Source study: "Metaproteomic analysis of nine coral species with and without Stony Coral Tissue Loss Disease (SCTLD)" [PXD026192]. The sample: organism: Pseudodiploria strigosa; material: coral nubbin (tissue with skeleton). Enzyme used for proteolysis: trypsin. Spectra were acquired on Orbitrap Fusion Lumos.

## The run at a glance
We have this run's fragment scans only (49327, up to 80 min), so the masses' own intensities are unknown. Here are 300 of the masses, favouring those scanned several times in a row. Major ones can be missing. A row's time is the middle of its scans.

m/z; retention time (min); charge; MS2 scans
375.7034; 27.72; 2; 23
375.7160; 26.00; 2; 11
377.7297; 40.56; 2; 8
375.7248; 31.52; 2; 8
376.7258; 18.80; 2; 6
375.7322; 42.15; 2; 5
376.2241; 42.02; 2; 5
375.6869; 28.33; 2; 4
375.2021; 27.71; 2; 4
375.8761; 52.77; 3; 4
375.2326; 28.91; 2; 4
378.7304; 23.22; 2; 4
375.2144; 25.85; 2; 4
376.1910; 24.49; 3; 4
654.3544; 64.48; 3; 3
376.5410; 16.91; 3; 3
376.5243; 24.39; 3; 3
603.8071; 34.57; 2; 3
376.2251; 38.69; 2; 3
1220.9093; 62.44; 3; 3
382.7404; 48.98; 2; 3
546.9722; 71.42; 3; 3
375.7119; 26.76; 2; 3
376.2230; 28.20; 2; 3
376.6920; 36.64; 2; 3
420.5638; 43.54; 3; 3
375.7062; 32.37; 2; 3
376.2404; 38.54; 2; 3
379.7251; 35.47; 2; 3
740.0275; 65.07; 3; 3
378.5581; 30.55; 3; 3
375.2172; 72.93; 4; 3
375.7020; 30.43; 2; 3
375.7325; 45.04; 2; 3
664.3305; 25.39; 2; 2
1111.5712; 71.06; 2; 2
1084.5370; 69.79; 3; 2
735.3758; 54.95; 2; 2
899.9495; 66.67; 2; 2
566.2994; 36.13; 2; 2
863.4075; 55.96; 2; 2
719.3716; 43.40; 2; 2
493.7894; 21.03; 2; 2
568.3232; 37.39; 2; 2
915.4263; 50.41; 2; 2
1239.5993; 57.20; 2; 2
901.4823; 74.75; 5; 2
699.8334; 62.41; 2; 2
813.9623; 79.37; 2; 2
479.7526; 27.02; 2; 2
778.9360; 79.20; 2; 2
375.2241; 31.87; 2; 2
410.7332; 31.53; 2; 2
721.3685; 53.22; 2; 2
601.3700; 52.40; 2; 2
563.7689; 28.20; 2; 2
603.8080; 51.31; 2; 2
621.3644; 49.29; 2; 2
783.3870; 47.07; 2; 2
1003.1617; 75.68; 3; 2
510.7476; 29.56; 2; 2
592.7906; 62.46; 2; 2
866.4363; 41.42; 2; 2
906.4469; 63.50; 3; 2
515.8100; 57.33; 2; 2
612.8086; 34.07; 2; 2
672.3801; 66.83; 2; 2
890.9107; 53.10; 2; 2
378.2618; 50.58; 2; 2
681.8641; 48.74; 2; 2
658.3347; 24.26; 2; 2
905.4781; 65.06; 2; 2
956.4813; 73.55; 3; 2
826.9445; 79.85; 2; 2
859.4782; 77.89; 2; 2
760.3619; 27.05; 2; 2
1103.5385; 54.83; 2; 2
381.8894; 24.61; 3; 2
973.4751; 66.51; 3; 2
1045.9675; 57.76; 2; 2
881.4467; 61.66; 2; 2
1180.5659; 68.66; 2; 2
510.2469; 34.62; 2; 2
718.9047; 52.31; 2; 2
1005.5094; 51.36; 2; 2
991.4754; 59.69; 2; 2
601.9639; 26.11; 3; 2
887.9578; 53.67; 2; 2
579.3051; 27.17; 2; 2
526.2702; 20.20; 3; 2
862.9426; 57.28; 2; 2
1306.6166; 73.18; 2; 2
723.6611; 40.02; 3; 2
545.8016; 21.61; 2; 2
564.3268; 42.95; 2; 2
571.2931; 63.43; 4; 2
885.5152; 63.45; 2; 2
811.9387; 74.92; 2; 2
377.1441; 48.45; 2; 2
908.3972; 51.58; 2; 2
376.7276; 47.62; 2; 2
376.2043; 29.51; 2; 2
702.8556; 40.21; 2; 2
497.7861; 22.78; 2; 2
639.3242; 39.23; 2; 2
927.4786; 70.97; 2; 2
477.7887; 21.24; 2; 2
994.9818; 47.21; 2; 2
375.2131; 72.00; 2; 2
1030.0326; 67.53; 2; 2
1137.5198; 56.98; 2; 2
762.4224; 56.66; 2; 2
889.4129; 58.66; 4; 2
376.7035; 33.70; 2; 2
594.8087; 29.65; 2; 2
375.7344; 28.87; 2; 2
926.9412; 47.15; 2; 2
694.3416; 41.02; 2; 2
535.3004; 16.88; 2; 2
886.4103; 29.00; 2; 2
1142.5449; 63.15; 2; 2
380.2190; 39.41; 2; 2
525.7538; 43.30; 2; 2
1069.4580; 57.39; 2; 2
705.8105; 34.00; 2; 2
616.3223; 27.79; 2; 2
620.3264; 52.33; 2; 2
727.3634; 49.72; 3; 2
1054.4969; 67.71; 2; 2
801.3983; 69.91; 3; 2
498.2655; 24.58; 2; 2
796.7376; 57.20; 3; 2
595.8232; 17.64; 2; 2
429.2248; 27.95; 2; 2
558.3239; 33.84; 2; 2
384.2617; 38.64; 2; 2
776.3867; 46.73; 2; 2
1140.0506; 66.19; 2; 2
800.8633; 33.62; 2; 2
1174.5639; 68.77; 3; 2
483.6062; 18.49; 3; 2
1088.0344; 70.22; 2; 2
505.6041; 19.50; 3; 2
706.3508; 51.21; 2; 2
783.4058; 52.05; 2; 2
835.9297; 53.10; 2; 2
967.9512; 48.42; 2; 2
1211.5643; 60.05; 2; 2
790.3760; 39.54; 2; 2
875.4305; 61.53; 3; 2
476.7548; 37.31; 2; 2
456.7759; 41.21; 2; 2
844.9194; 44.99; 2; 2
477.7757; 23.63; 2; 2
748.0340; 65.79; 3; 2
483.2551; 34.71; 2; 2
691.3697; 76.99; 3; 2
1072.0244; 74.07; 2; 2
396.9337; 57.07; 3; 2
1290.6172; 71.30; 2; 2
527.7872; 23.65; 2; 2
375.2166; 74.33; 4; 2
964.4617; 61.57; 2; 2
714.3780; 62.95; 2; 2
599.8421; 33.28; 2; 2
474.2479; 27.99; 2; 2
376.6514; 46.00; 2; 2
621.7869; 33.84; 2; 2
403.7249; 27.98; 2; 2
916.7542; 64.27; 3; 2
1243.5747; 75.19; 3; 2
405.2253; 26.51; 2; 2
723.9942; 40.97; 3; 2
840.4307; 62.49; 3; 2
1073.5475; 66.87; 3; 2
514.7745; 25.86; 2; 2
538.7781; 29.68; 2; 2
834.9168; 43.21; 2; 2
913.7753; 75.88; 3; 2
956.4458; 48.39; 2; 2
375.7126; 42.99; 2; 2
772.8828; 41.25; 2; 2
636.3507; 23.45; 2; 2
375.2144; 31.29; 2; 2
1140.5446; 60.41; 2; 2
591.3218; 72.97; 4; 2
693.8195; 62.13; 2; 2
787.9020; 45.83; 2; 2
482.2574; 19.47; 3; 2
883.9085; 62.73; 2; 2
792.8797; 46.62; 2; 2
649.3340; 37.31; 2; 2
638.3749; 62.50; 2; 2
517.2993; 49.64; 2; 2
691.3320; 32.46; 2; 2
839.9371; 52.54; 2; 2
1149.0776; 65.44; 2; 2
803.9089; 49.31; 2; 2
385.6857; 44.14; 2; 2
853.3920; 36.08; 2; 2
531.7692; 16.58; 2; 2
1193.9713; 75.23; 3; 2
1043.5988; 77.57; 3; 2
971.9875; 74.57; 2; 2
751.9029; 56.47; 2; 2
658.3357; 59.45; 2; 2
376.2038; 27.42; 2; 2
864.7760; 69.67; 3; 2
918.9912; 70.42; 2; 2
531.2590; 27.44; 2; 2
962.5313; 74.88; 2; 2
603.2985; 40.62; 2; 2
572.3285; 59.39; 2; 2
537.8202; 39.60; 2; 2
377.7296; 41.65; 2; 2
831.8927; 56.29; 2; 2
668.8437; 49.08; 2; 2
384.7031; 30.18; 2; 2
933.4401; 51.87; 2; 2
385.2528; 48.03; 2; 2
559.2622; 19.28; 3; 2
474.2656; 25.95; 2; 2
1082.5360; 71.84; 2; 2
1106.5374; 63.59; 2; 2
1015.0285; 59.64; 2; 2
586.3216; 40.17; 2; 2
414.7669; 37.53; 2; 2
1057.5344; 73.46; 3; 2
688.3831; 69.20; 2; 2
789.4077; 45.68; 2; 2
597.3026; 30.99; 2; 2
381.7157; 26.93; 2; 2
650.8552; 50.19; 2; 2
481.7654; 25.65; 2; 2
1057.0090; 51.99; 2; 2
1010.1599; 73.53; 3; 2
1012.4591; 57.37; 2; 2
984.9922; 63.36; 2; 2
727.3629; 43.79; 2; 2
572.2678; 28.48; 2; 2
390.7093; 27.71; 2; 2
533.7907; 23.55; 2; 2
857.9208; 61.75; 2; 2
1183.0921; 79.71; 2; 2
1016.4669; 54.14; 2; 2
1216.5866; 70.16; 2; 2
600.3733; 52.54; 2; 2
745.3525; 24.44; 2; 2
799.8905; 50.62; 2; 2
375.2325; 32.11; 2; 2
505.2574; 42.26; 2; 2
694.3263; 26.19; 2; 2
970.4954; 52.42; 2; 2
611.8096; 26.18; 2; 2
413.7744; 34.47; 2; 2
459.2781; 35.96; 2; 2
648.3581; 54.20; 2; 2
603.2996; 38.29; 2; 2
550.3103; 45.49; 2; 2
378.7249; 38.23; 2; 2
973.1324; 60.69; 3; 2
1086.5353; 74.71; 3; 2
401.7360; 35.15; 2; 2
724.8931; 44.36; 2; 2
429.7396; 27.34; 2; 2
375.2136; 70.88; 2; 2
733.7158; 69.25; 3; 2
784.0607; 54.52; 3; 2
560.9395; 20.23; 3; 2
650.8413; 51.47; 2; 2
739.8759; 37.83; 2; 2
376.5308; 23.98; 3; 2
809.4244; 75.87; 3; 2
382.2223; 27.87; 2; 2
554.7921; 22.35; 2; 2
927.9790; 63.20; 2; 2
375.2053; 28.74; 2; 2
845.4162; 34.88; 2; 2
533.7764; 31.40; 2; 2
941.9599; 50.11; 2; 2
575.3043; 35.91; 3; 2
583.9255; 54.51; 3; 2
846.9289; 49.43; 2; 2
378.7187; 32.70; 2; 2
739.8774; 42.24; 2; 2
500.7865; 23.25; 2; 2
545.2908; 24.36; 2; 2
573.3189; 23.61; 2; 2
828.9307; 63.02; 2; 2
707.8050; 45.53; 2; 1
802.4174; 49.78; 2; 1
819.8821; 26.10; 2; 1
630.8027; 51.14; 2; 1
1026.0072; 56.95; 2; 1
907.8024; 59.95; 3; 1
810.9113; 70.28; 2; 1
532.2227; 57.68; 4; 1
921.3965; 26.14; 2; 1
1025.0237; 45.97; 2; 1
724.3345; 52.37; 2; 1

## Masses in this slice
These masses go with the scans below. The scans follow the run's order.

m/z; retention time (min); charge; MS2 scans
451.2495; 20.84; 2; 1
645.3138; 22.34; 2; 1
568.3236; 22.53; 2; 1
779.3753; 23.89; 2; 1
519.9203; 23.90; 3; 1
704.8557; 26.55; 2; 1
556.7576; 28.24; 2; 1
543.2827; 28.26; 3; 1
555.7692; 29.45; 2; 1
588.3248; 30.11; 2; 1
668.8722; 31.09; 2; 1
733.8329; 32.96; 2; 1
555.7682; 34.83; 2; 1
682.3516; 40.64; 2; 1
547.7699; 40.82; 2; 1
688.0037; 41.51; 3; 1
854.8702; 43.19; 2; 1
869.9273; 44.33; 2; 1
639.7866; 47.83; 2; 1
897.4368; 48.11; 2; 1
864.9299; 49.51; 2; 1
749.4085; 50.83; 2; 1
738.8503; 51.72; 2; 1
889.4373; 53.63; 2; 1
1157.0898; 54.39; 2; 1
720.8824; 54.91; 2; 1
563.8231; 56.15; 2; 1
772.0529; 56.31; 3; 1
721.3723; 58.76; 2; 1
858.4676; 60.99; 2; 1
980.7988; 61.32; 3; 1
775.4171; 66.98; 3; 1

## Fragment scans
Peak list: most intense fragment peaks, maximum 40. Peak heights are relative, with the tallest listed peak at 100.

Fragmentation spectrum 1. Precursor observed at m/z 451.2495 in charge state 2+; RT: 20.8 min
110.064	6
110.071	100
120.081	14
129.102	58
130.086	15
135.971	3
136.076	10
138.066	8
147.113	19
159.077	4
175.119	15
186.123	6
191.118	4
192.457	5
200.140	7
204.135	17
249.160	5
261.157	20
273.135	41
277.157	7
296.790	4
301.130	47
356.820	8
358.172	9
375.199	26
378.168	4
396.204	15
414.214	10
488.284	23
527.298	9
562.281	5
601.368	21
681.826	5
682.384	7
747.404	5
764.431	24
First choice: HYLLNGGK
Assignment confidence: 99%
Labelled peaks:
147.113: y1
204.135: y2
261.157: y3
375.199: y4
488.284: y5
601.368: y6
764.431: y7
301.130: b2
414.214: b3
527.298: b4
129.102: y1-H2O
130.086: y1-NH3
186.123: y2-H2O
358.172: y4-NH3
747.404: y7-NH3
396.204: b3-H2O
273.135: a2
249.160: int(YL-CO)
277.157: int(YL)
110.071: immonium H
136.076: immonium Y

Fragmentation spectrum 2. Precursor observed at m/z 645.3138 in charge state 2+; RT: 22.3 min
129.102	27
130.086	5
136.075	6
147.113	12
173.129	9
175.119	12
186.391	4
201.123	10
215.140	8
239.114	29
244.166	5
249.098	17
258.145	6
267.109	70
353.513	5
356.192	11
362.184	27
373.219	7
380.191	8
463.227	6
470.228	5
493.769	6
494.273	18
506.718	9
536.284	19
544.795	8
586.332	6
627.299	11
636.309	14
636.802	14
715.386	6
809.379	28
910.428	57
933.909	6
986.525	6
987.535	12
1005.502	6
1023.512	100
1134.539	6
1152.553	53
First choice: HELTGSEYPTR
Assignment confidence: 99%
Labelled peaks:
175.119: y1
373.219: y3
536.284: y4
809.379: y7
910.428: y8
1023.512: y9
1152.553: y10
267.109: b2
380.191: b3
356.192: y3-NH3
1005.502: y9-H2O
1134.539: y10-H2O
249.098: b2-H2O
362.184: b3-H2O
463.227: b4-H2O
239.114: a2
636.309: precursor-H2O 2+
636.802: precursor-NH3 2+
215.140: int(LT)
136.075: immonium Y

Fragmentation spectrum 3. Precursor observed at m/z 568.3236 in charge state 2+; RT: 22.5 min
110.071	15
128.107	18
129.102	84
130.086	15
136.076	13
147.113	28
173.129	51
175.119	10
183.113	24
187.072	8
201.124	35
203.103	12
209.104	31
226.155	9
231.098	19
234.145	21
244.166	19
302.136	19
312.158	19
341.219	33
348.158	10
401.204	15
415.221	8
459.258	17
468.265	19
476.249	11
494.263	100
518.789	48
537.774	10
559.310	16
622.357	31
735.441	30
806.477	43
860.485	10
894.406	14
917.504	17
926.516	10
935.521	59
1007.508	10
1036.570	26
First choice: VTEALKPYSK
Assignment confidence: 99%
Labelled peaks:
147.113: y1
234.145: y2
494.263: y4
622.357: y5
735.441: y6
806.477: y7
935.521: y8
468.265: y8 2+
1036.570: y9
518.789: y9 2+
201.124: b2
401.204: b4
129.102: y1-H2O
130.086: y1-NH3
476.249: y4-H2O
917.504: y8-H2O
459.258: y8-H2O 2+
183.113: b2-H2O
312.158: b3-H2O
173.129: a2
203.103: int(TE-CO)
226.155: int(KP)
231.098: int(TE)
302.136: int(TEA)
348.158: int(PYS)
415.221: int(TEAL)
136.076: immonium Y

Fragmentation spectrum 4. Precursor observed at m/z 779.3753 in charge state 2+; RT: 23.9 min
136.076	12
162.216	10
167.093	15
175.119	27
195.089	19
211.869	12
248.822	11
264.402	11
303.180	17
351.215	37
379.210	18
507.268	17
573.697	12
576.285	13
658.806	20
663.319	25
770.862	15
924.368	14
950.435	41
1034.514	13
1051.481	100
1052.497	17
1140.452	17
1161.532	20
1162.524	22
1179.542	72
First choice: IAGHQTSAESWGTGR
Assignment confidence: 50%
Other contenders: LAGHQTSAESWGTGR [50%]
The I/L forms fit the peaks equally well.
Labelled peaks for the leading candidate:
175.119: y1
576.285: y5
663.319: y6
950.435: y9
1051.481: y10
1179.542: y11
658.806: y12 2+
379.210: b4
507.268: b5
1161.532: y11-H2O
1162.524: y11-NH3
351.215: a4
770.862: precursor-NH3 2+
167.093: int(GH-CO)
195.089: int(GH)

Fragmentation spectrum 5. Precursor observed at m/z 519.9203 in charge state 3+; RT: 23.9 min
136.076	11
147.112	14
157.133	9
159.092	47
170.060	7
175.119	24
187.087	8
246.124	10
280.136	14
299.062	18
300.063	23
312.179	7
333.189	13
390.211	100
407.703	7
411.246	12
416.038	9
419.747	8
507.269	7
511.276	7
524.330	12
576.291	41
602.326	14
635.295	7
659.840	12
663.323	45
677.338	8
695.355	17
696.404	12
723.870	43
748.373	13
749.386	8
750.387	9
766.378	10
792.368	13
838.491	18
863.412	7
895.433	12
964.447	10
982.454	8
First choice: IAGHQTSAESWGTGR
Assignment confidence: 50%
Other contenders: LAGHQTSAESWGTGR [50%]
The I/L forms fit the peaks equally well.
Labelled peaks for the leading candidate:
175.119: y1
333.189: y3
390.211: y4
576.291: y5
663.323: y6
792.368: y7
863.412: y8
507.269: b5
695.355: b7
766.378: b8
895.433: b9
982.454: b10
280.136: y5-NH3 2+
677.338: b7-H2O
748.373: b8-H2O
964.447: b10-H2O
157.133: a2
159.092: immonium W

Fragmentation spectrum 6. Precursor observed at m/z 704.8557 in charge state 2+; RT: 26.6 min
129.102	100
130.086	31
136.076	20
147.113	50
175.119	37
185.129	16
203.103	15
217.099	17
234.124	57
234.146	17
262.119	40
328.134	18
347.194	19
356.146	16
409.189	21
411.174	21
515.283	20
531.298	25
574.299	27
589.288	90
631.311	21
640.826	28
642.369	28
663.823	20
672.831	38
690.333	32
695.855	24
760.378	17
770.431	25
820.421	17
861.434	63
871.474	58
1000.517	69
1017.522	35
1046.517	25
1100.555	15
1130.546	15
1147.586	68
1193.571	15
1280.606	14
First choice: KSFDQLTPEESK
Assignment confidence: 99%
Labelled peaks:
147.113: y1
234.146: y2
589.288: y5
690.333: y6
1193.571: y10
1280.606: y11
820.421: b7
1046.517: b9
129.102: y1-H2O
130.086: y1-NH3
695.855: precursor-H2O 2+
356.146: int(PEE)

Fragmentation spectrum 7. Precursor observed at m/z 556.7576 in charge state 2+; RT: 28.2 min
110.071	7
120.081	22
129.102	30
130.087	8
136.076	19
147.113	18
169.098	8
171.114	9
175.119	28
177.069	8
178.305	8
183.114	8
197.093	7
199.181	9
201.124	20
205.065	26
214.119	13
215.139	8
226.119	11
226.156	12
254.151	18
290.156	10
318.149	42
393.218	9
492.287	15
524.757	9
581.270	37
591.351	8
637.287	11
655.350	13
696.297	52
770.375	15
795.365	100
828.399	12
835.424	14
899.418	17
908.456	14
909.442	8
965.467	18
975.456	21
First choice: M[Oxidation]GIVDNYER
Assignment confidence: 99%
Labelled peaks:
175.119: y1
581.270: y4
696.297: y5
795.365: y6
908.456: y7
965.467: y8
205.065: b2
318.149: b3
254.151: b3-CH4SO
177.069: a2
290.156: a3
524.757: precursor-CH4SO 2+
171.114: int(GI)
136.076: immonium Y

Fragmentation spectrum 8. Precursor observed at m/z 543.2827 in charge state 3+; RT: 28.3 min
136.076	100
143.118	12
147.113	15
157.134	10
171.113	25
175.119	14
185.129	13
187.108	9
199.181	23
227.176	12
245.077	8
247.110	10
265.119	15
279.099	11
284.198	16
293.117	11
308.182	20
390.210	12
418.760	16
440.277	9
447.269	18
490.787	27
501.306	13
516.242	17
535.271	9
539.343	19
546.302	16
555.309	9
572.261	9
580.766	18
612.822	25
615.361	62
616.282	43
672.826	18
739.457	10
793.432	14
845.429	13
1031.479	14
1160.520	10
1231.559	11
First choice: VAILAEKYAVDYSW
Assignment confidence: 40%
Other contenders: none of these [60%]
Labelled peaks:
1031.479: y8
516.242: y8 2+
1160.520: y9
580.766: y9 2+
1231.559: y10
616.282: y10 2+
672.826: y11 2+
171.113: b2
284.198: b3
143.118: a2
136.076: immonium Y

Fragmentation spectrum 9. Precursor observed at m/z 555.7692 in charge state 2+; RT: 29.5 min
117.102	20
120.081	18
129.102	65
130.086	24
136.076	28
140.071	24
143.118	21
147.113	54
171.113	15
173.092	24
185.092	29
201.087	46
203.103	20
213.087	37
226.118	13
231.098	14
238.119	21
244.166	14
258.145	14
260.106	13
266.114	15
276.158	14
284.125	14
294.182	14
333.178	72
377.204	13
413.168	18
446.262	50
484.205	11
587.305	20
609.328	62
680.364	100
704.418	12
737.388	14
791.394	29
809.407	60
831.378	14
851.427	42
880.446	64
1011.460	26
First choice: ETAEAYIGEK
Assignment confidence: 50%
Other contenders: ETAEAYLGEK [50%]
The I/L forms fit the peaks equally well.
Labelled peaks for the leading candidate:
147.113: y1
276.158: y2
333.178: y3
446.262: y4
609.328: y5
680.364: y6
809.407: y7
880.446: y8
231.098: b2
129.102: y1-H2O
130.086: y1-NH3
258.145: y2-H2O
791.394: y7-H2O
213.087: b2-H2O
284.125: b3-H2O
413.168: b4-H2O
484.205: b5-H2O
203.103: a2
143.118: int(IG-CO)
171.113: int(IG)
173.092: int(TA)
201.087: int(AE)
136.076: immonium Y

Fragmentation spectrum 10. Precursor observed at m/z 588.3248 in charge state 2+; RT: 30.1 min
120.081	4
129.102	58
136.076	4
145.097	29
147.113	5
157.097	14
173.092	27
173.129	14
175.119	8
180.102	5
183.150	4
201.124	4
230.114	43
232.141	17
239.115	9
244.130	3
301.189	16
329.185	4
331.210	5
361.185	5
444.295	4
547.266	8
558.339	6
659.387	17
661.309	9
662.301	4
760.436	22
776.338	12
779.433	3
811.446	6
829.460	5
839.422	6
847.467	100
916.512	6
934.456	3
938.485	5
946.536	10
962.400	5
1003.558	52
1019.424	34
First choice: TAGVSTTNIVGR
Assignment confidence: 99%
Labelled peaks:
175.119: y1
232.141: y2
331.210: y3
444.295: y4
558.339: y5
659.387: y6
760.436: y7
847.467: y8
946.536: y9
1003.558: y10
173.092: b2
230.114: b3
329.185: b4
829.460: y8-H2O
145.097: a2
301.189: a4
129.102: int(GV-CO)
157.097: int(GV)
244.130: int(GVS)

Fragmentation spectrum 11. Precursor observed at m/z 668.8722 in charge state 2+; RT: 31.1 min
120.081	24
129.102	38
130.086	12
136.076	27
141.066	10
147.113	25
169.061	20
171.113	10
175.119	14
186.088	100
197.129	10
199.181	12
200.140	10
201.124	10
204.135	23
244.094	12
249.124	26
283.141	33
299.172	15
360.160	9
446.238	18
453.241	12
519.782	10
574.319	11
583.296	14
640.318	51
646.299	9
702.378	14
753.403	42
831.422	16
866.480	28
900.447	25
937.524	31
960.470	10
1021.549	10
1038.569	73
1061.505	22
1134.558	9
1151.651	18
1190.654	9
First choice: GQITALLGHNGAGK
Assignment confidence: 99%
Labelled peaks:
147.113: y1
204.135: y2
446.238: y5
583.296: y6
640.318: y7
753.403: y8
866.480: y9
937.524: y10
1038.569: y11
519.782: y11 2+
1151.651: y12
186.088: b2
299.172: b3
129.102: y1-H2O
130.086: y1-NH3
1021.549: y11-NH3
169.061: b2-NH3
453.241: b5-H2O
171.113: int(LG)

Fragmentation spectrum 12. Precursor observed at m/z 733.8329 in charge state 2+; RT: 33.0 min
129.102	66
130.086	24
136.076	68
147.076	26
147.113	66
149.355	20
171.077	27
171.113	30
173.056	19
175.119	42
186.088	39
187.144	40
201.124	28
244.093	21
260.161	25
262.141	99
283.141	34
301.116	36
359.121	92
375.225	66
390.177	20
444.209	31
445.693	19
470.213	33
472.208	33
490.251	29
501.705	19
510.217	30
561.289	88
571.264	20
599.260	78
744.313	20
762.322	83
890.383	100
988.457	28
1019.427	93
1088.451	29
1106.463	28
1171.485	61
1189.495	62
First choice: GQFHEYQESTIGA
Assignment confidence: 99%
Labelled peaks:
147.076: y2
260.161: y3
186.088: b2
470.213: b4
599.260: b5
762.322: b6
890.383: b7
445.693: b7 2+
1019.427: b8
510.217: b8 2+
1106.463: b9
744.313: b6-H2O
501.705: b8-NH3 2+
1088.451: b9-H2O
1189.495: b10-H2O
571.264: a5
171.113: int(IG)
136.076: immonium Y

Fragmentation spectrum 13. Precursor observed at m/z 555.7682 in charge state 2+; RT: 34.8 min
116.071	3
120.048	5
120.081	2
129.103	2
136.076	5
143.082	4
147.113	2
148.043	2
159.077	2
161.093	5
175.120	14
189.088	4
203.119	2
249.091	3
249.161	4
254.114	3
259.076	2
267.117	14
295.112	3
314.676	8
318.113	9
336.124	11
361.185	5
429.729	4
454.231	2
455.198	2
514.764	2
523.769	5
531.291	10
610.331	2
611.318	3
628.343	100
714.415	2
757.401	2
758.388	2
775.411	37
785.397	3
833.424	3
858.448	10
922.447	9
First choice: STM[Oxidation]FPGIADR
Assignment confidence: 99%
Labelled peaks:
175.120: y1
361.185: y3
531.291: y5
628.343: y6
314.676: y6 2+
775.411: y7
922.447: y8
189.088: b2
336.124: b3
610.331: y6-H2O
611.318: y6-NH3
757.401: y7-H2O
758.388: y7-NH3
858.448: y8-CH4SO
318.113: b3-H2O
161.093: a2
523.769: precursor-CH4SO 2+
249.091: int(TM[Oxidation])
267.117: int(M[Oxidation]F-CO)
295.112: int(M[Oxidation]F)
454.231: int(PGIAD)
120.081: immonium F

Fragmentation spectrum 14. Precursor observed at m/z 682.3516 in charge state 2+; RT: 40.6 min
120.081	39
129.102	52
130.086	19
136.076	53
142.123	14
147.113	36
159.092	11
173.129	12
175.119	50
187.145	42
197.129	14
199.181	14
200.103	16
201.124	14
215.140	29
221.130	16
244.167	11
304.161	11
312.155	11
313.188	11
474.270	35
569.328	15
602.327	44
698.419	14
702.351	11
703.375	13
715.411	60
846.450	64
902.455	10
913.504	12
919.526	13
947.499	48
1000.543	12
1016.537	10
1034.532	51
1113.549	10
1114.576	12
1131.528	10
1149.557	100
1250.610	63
First choice: ITDSTMLQAVER
Assignment confidence: 99%
Labelled peaks:
175.119: y1
304.161: y2
474.270: y4
602.327: y5
715.411: y6
846.450: y7
947.499: y8
1034.532: y9
1149.557: y10
1250.610: y11
215.140: b2
197.129: b2-H2O
312.155: b3-H2O
187.145: a2
200.103: int(QA)
313.188: int(LQA)

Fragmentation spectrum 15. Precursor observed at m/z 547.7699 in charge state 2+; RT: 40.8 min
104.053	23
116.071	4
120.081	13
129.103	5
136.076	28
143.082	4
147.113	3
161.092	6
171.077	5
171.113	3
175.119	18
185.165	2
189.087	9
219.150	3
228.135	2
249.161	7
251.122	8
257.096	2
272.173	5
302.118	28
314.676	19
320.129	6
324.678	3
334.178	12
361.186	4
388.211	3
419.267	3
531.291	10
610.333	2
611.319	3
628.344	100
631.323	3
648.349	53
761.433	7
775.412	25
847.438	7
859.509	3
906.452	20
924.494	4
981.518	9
Compared with scan 13, the neutral mass is about 16.00 Da lighter. Recurring here: scan 13's b2, y1, y3, y5, y6, y6 2+ and y7. Shifted by that mass: that scan's b3 to 320.129, y8 to 906.452.
First choice: STMFPGIADR
Assignment confidence: 99%
Labelled peaks:
175.119: y1
361.186: y3
531.291: y5
628.344: y6
314.676: y6 2+
775.412: y7
388.211: y7 2+
906.452: y8
189.087: b2
320.129: b3
610.333: y6-H2O
611.319: y6-NH3
171.077: b2-H2O
302.118: b3-H2O
161.092: a2
171.113: int(GI)
104.053: immonium M
120.081: immonium F

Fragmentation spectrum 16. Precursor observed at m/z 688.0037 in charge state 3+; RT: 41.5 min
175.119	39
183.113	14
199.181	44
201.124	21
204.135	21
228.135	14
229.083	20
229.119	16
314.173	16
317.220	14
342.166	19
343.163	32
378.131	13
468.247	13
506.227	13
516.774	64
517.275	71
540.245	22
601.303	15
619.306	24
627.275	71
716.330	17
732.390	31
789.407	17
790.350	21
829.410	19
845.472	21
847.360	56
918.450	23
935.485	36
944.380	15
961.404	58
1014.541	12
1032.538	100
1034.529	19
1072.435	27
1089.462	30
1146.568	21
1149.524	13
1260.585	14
First choice: LLKDDFLQQNGYSSYDR
Assignment confidence: 99%
Labelled peaks:
175.119: y1
540.245: y4
627.275: y5
847.360: y7
961.404: y8
1089.462: y9
732.390: b6
845.472: b7
944.380: y8-NH3
1072.435: y9-NH3
199.181: a2
378.131: int(DDF)
506.227: int(KDDF)
517.275: int(FLQQ)

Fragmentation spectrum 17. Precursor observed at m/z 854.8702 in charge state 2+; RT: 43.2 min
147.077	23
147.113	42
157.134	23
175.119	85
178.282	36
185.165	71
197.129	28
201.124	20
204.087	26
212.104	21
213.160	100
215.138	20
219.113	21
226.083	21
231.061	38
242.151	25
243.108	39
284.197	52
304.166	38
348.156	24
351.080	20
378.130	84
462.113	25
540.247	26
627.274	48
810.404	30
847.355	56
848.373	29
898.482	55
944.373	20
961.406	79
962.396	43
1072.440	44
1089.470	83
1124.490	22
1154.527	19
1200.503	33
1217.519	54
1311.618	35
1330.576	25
First choice: DDFLQQNGYSSYDR picked at isotope +1
Assignment confidence: 99%
Labelled peaks:
175.119: y1
540.247: y4
627.274: y5
847.355: y7
961.406: y8
1089.470: y9
1217.519: y10
231.061: b2
378.130: b3
944.373: y8-NH3
1072.440: y9-NH3
1200.503: y10-NH3
242.151: int(LQ)
243.108: int(QN)

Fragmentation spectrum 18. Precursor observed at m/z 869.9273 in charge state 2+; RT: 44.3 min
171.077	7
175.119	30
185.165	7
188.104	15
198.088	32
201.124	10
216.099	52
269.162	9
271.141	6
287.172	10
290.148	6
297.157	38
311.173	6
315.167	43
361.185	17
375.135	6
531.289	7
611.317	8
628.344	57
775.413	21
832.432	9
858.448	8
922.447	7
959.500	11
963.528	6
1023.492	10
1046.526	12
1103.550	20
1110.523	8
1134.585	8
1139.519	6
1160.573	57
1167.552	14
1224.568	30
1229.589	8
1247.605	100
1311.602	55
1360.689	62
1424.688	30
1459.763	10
Compared with scan 13, the neutral mass is about 628.32 Da heavier. Shared peaks include that scan's y1, y3, y5, y6, y7 and y8.
First choice: NTVLSGGSTM[Oxidation]FPGIADR
Assignment confidence: 99%
Labelled peaks:
175.119: y1
290.148: y2
361.185: y3
531.289: y5
628.344: y6
775.413: y7
922.447: y8
1023.492: y9
1110.523: y10
1167.552: y11
1224.568: y12
1311.602: y13
1424.688: y14
216.099: b2
315.167: b3
858.448: y8-CH4SO
959.500: y9-CH4SO
1046.526: y10-CH4SO
1103.550: y11-CH4SO
1160.573: y12-CH4SO
1247.605: y13-CH4SO
1360.689: y14-CH4SO
1459.763: y15-CH4SO
198.088: b2-H2O
297.157: b3-H2O
611.317: b7-H2O
188.104: a2
287.172: a3
201.124: int(TV)

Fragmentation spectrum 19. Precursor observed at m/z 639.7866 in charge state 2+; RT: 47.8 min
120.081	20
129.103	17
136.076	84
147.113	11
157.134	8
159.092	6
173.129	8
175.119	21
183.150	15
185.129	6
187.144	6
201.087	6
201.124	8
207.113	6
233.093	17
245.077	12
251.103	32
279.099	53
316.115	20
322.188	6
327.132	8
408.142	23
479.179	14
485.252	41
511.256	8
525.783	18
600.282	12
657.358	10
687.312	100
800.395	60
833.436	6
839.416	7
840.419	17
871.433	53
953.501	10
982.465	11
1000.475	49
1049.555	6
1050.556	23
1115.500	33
First choice: YDEAISDYFR
Assignment confidence: 99%
Labelled peaks:
175.119: y1
322.188: y2
485.252: y3
600.282: y4
687.312: y5
800.395: y6
871.433: y7
1000.475: y8
1115.500: y9
279.099: b2
408.142: b3
479.179: b4
982.465: y8-H2O
251.103: a2
157.134: int(AI-CO)
173.129: int(IS-CO)
185.129: int(AI)
201.087: int(EA)
201.124: int(IS)
245.077: int(DE)
316.115: int(DEA)
120.081: immonium F
136.076: immonium Y

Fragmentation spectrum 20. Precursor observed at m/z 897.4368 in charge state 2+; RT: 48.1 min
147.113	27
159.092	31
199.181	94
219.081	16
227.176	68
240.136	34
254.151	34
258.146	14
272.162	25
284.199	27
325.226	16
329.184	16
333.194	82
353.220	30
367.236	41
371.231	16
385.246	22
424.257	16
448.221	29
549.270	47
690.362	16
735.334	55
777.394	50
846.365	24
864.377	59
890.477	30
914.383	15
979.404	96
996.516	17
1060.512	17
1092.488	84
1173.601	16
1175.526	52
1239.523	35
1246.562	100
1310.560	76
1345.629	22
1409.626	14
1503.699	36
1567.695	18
First choice: VLGTLAM[Oxidation]IDEGETDWK
Assignment confidence: 99%
Labelled peaks:
147.113: y1
333.194: y2
448.221: y3
549.270: y4
735.334: y6
864.377: y7
979.404: y8
1092.488: y9
1239.523: y10
1310.560: y11
371.231: b4
846.365: y7-H2O
1175.526: y10-CH4SO
1246.562: y11-CH4SO
353.220: b4-H2O
219.081: int(AM[Oxidation])
254.151: int(LGT-H2O)
272.162: int(LGT)
385.246: int(LGTL)
159.092: immonium W

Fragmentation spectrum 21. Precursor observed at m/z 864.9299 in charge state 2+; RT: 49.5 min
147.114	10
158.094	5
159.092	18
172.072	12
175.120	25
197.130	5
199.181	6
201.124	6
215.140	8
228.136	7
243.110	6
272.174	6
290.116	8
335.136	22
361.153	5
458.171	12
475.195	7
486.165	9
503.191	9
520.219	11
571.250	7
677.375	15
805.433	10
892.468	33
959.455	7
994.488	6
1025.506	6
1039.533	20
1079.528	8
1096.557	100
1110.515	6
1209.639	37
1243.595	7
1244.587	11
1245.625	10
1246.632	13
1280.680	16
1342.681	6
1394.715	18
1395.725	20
First choice: NGYNAIGFSQGGQFLR
Assignment confidence: 99%
Labelled peaks:
175.120: y1
677.375: y6
805.433: y7
892.468: y8
1039.533: y9
1096.557: y10
1209.639: y11
1280.680: y12
1394.715: y13
172.072: b2
335.136: b3
520.219: b5
158.094: y1-NH3
1079.528: y10-NH3
503.191: b5-NH3
243.110: int(QGG)
1395.725: y13 isotope

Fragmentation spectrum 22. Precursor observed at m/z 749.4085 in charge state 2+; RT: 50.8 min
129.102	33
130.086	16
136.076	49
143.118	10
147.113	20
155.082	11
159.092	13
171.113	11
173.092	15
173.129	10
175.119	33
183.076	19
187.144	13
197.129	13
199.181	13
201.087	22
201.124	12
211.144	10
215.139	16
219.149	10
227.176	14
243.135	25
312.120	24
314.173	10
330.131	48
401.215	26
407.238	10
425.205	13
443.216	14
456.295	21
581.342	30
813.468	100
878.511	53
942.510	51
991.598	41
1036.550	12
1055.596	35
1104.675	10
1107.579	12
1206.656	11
First choice: EAELIEPLM[Oxidation]PAIR
Assignment confidence: 95%
Labelled peaks:
175.119: y1
456.295: y4
813.468: y7
407.238: y7 2+
942.510: y8
1055.596: y9
201.087: b2
330.131: b3
443.216: b4
878.511: y8-CH4SO
991.598: y9-CH4SO
1104.675: y10-CH4SO
183.076: b2-H2O
312.120: b3-H2O
425.205: b4-H2O
173.092: a2
199.181: int(LI-CO)
211.144: int(PL)
215.139: int(EL-CO)
227.176: int(LI)
243.135: int(EL)
314.173: int(AEL)

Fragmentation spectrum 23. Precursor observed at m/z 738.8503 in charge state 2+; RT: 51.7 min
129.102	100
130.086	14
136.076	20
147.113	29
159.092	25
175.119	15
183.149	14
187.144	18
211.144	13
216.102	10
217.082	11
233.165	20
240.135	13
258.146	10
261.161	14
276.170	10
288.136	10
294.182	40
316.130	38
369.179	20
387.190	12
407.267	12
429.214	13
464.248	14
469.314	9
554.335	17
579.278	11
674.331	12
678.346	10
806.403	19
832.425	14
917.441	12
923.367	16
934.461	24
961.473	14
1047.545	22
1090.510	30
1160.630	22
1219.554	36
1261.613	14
First choice: KEEEEGQNTVWK
Assignment confidence: 75%
Other contenders: EKEEEGQNTVWK [10%]; none of these [15%]
Two adjacent residues could be the other way round.
Labelled peaks for the leading candidate:
147.113: y1
832.425: y7
961.473: y8
1090.510: y9
1219.554: y10
258.146: b2
387.190: b3
129.102: y1-H2O
130.086: y1-NH3
240.135: b2-H2O
369.179: b3-H2O
159.092: immonium W

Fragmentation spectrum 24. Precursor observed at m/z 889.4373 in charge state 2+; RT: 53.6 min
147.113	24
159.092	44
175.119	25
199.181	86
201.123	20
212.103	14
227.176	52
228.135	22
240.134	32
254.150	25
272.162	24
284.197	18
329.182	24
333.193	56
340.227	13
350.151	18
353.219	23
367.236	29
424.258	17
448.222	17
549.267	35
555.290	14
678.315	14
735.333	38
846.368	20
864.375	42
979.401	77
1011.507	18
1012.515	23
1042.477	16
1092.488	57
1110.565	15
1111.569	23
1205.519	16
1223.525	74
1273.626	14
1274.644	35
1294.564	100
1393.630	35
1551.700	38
Against scan 20, the neutral mass is about 16.00 Da lighter. The peaks in common include scan 20's y1, y2, y3, y4, y6, y7, y8 and y9. Shifted by that mass: that scan's y10 to 1223.525, y11 to 1294.564.
First choice: VLGTLAMIDEGETDWK
Assignment confidence: 99%
Labelled peaks:
147.113: y1
333.193: y2
448.222: y3
549.267: y4
678.315: y5
735.333: y6
864.375: y7
979.401: y8
1092.488: y9
1223.525: y10
1294.564: y11
846.368: y7-H2O
1205.519: y10-H2O
353.219: b4-H2O
254.150: int(LGT-H2O)
272.162: int(LGT)
159.092: immonium W

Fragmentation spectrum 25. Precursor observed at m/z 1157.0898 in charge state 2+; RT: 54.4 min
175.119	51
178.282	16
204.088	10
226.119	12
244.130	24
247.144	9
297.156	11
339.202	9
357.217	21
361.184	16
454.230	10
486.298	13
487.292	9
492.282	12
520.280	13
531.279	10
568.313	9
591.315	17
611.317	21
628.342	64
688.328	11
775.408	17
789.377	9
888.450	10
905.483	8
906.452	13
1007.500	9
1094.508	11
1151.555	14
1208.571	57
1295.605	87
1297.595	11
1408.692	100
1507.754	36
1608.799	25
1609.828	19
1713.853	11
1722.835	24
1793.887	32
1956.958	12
Relative to scan 15, the neutral mass is about 1218.64 Da heavier. Recurring here: scan 15's y1, y3, y6, y7 and y8.
First choice: KDLYANTVLSGGSTMFPGIADR
Assignment confidence: 99%
Labelled peaks:
175.119: y1
361.184: y3
628.342: y6
775.408: y7
906.452: y8
1007.500: y9
1151.555: y11
1208.571: y12
1295.605: y13
1408.692: y14
1507.754: y15
1608.799: y16
1793.887: y18
1956.958: y19
244.130: b2
357.217: b3
520.280: b4
591.315: b5
611.317: y6-NH3
226.119: b2-H2O
339.202: b3-H2O
688.328: b6-NH3
789.377: b7-NH3
888.450: b8-NH3
492.282: a4
454.230: int(PGIAD)

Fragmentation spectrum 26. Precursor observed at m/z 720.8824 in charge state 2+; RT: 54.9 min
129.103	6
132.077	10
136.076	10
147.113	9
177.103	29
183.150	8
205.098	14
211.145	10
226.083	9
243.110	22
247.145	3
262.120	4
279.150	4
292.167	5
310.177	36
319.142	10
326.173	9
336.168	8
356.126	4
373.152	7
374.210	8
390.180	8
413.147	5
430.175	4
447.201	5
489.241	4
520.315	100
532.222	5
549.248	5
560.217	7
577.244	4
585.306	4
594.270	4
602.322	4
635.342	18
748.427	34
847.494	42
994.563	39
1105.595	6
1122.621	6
First choice: GFNQFVLDPIYK
Assignment confidence: 99%
Labelled peaks:
147.113: y1
310.177: y2
520.315: y4
635.342: y5
748.427: y6
847.494: y7
994.563: y8
1122.621: y9
205.098: b2
319.142: b3
447.201: b4
594.270: b5
129.103: y1-H2O
292.167: y2-H2O
1105.595: y9-NH3
430.175: b4-NH3
577.244: b5-NH3
177.103: a2
183.150: int(PI-CO)
211.145: int(PI)
243.110: int(NQ)
247.145: int(FV)
262.120: int(FN)
326.173: int(LDP)
374.210: int(PIY)
390.180: int(FNQ)
136.076: immonium Y

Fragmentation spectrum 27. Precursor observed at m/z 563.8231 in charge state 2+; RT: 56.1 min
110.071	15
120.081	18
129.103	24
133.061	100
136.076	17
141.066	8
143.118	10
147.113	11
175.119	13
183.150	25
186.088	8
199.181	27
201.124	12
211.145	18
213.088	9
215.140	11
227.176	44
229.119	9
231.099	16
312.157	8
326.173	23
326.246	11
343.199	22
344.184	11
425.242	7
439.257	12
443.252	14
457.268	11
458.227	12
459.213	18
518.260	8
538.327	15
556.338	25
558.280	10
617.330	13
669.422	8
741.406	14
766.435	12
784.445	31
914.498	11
First choice: VIITEIDPIN
Assignment confidence: 99%
Labelled peaks:
133.061: y1
343.199: y3
458.227: y4
326.246: b3
556.338: b5
669.422: b6
784.445: b7
229.119: y2-NH3
326.173: y3-NH3
538.327: b5-H2O
766.435: b7-H2O
183.150: int(PI-CO)
199.181: int(II-CO)
211.145: int(PI)
213.088: int(DP)
215.140: int(IT)
227.176: int(II)
231.099: int(TE)
344.184: int(ITE)
439.257: int(IDPI)
457.268: int(IITE)
459.213: int(TEID)

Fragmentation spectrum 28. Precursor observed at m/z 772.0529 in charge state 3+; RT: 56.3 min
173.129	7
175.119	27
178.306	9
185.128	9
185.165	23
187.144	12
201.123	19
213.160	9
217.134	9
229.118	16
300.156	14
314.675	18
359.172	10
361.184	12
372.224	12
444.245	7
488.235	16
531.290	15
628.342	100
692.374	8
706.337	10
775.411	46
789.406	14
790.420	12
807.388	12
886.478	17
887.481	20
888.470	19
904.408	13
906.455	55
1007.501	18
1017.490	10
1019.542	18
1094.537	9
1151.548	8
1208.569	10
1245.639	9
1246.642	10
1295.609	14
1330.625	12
Against scan 25, this peptide measures about 0.97 Da heavier. The peaks in common include scan 25's y1, y3, y6, y7, y9, y11, y12 and y13.
First choice: KDLYAN[Deamidated]TVLSGGSTMFPGIADR
Assignment confidence: 90%
Labelled peaks:
175.119: y1
361.184: y3
531.290: y5
628.342: y6
314.675: y6 2+
775.411: y7
1007.501: y9
1094.537: y10
1151.548: y11
1208.569: y12
1295.609: y13
706.337: b6
807.388: b7
906.455: b8
1019.542: b9
173.129: int(TV-CO)
185.128: int(IA)
185.165: int(VL-CO)
201.123: int(TV)
213.160: int(VL)
229.118: int(DL)
300.156: int(IAD)

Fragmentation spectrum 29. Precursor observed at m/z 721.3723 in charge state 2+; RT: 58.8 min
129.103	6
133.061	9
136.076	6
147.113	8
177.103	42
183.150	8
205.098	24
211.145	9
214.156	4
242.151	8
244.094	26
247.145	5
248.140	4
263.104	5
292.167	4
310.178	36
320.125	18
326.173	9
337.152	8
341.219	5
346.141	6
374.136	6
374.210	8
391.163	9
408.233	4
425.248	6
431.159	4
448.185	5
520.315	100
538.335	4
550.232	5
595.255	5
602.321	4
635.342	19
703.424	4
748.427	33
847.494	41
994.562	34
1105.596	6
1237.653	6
Relative to scan 26, the neutral mass is about 0.98 Da heavier. Recurring here: scan 26's b2, y1, y2, y4, y5, y6, y7 and y8. Moved by the same mass: scan 26's b3 to 320.125, b4 to 448.185, b5 to 595.255.
First choice: GFN[Deamidated]QFVLDPIYK
Assignment confidence: 99%
Labelled peaks:
147.113: y1
310.178: y2
520.315: y4
635.342: y5
748.427: y6
847.494: y7
994.562: y8
1237.653: y10
205.098: b2
320.125: b3
448.185: b4
595.255: b5
129.103: y1-H2O
292.167: y2-H2O
1105.596: y9-NH3
431.159: b4-NH3
177.103: a2
183.150: int(PI-CO)
211.145: int(PI)
244.094: int(N[Deamidated]Q)
247.145: int(FV)
263.104: int(FN[Deamidated])
326.173: int(LDP)
374.210: int(PIY)
391.163: int(FN[Deamidated]Q)
136.076: immonium Y

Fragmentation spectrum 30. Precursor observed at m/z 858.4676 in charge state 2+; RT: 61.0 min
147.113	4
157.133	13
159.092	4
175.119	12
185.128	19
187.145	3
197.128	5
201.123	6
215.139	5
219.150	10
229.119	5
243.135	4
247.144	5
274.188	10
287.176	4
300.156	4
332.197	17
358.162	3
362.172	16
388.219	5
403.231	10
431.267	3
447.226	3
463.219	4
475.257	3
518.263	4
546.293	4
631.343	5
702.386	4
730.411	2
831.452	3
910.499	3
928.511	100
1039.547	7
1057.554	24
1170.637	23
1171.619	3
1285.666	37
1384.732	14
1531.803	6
First choice: AVFIDLEPTVVDEIR
Assignment confidence: 99%
Labelled peaks:
175.119: y1
631.343: y5
730.411: y6
831.452: y7
928.511: y8
1057.554: y9
1170.637: y10
1285.666: y11
431.267: b4
546.293: b5
910.499: y8-H2O
1039.547: y9-H2O
201.123: int(TV)
215.139: int(LE-CO)
219.150: int(VF-CO)
229.119: int(ID)
243.135: int(LE)
247.144: int(VF)
358.162: int(DLE)
475.257: int(VFID)

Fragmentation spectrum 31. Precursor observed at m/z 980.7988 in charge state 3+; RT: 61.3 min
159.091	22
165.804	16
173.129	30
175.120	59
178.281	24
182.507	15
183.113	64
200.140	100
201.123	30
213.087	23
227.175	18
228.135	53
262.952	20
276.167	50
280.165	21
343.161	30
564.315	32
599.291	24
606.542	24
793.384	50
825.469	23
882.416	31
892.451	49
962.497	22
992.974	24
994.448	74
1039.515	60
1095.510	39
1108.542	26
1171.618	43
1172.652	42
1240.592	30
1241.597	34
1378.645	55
First choice: QVHPDTGISSKAMSIM[Oxidation]NSFVNDIFER picked at isotope +1
Assignment confidence: 50%
Other contenders: QVHPDTGISSKAM[Oxidation]SIMNSFVNDIFER picked at isotope +1 [25%]; QVHPDTGISSKAM[Oxidation]SIMN[Deamidated]SFVNDIFER [10%]; none of these [15%]
Labelled peaks for the leading candidate:
175.120: y1
564.315: y4
793.384: y6
892.451: y7
1039.515: y8
1240.592: y10
228.135: b2
1108.542: y9-H2O
200.140: a2
173.129: int(IS-CO)
183.113: int(IS-H2O)
201.123: int(IS)
213.087: int(PD)
343.161: int(NDI)
1241.597: y10 isotope

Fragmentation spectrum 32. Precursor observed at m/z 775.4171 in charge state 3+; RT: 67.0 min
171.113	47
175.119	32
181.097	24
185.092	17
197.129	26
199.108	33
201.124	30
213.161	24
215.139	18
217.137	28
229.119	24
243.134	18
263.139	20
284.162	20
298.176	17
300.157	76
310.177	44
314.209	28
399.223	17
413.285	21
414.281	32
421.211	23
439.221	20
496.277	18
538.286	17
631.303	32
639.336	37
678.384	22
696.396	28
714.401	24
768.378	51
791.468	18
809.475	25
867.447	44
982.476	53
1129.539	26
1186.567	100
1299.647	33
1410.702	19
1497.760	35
First choice: LGEIVTTIPTIGFN[Deamidated]VETVEYK
Assignment confidence: 98%
Labelled peaks:
310.177: y2
439.221: y3
538.286: y4
639.336: y5
768.378: y6
867.447: y7
982.476: y8
1129.539: y9
1186.567: y10
1299.647: y11
1497.760: y13
171.113: b2
300.157: b3
714.401: b7
421.211: y3-H2O
696.396: b7-H2O
809.475: b8-H2O
181.097: int(PT-H2O)
197.129: int(TI-H2O)
199.108: int(PT)
201.124: int(VT)
213.161: int(IV)
215.139: int(TI)
229.119: int(VE)
243.134: int(EI)
314.209: int(IVT)
399.223: int(GEIV)

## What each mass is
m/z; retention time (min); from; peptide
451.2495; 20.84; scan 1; HYLLNGGK
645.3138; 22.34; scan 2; HELTGSEYPTR
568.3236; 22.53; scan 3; VTEALKPYSK
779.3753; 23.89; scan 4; IAGHQTSAESWGTGR (I or L uncertain)
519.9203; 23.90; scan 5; IAGHQTSAESWGTGR (I or L uncertain)
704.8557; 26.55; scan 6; KSFDQLTPEESK
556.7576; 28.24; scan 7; M[Oxidation]GIVDNYER
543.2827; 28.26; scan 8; VAILAEKYAVDYSW (only a guess)
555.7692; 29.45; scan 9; ETAEAYIGEK (I or L uncertain)
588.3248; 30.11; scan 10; TAGVSTTNIVGR
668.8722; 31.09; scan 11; GQITALLGHNGAGK
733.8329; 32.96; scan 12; GQFHEYQESTIGA
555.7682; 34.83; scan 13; STM[Oxidation]FPGIADR
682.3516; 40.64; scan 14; ITDSTMLQAVER
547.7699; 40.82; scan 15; STMFPGIADR
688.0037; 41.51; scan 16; LLKDDFLQQNGYSSYDR
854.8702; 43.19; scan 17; DDFLQQNGYSSYDR picked at isotope +1
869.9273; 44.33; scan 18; NTVLSGGSTM[Oxidation]FPGIADR
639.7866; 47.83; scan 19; YDEAISDYFR
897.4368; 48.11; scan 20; VLGTLAM[Oxidation]IDEGETDWK
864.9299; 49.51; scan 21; NGYNAIGFSQGGQFLR
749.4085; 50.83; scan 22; EAELIEPLM[Oxidation]PAIR
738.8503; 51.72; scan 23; KEEEEGQNTVWK (uncertain)
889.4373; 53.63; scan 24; VLGTLAMIDEGETDWK
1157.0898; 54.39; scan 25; KDLYANTVLSGGSTMFPGIADR
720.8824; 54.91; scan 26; GFNQFVLDPIYK
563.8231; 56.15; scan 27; VIITEIDPIN
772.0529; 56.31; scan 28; KDLYAN[Deamidated]TVLSGGSTMFPGIADR
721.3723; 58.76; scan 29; GFN[Deamidated]QFVLDPIYK
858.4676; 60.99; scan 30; AVFIDLEPTVVDEIR
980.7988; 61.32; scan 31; QVHPDTGISSKAMSIM[Oxidation]NSFVNDIFER picked at isotope +1 (modification uncertain)
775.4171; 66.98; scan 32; LGEIVTTIPTIGFN[Deamidated]VETVEYK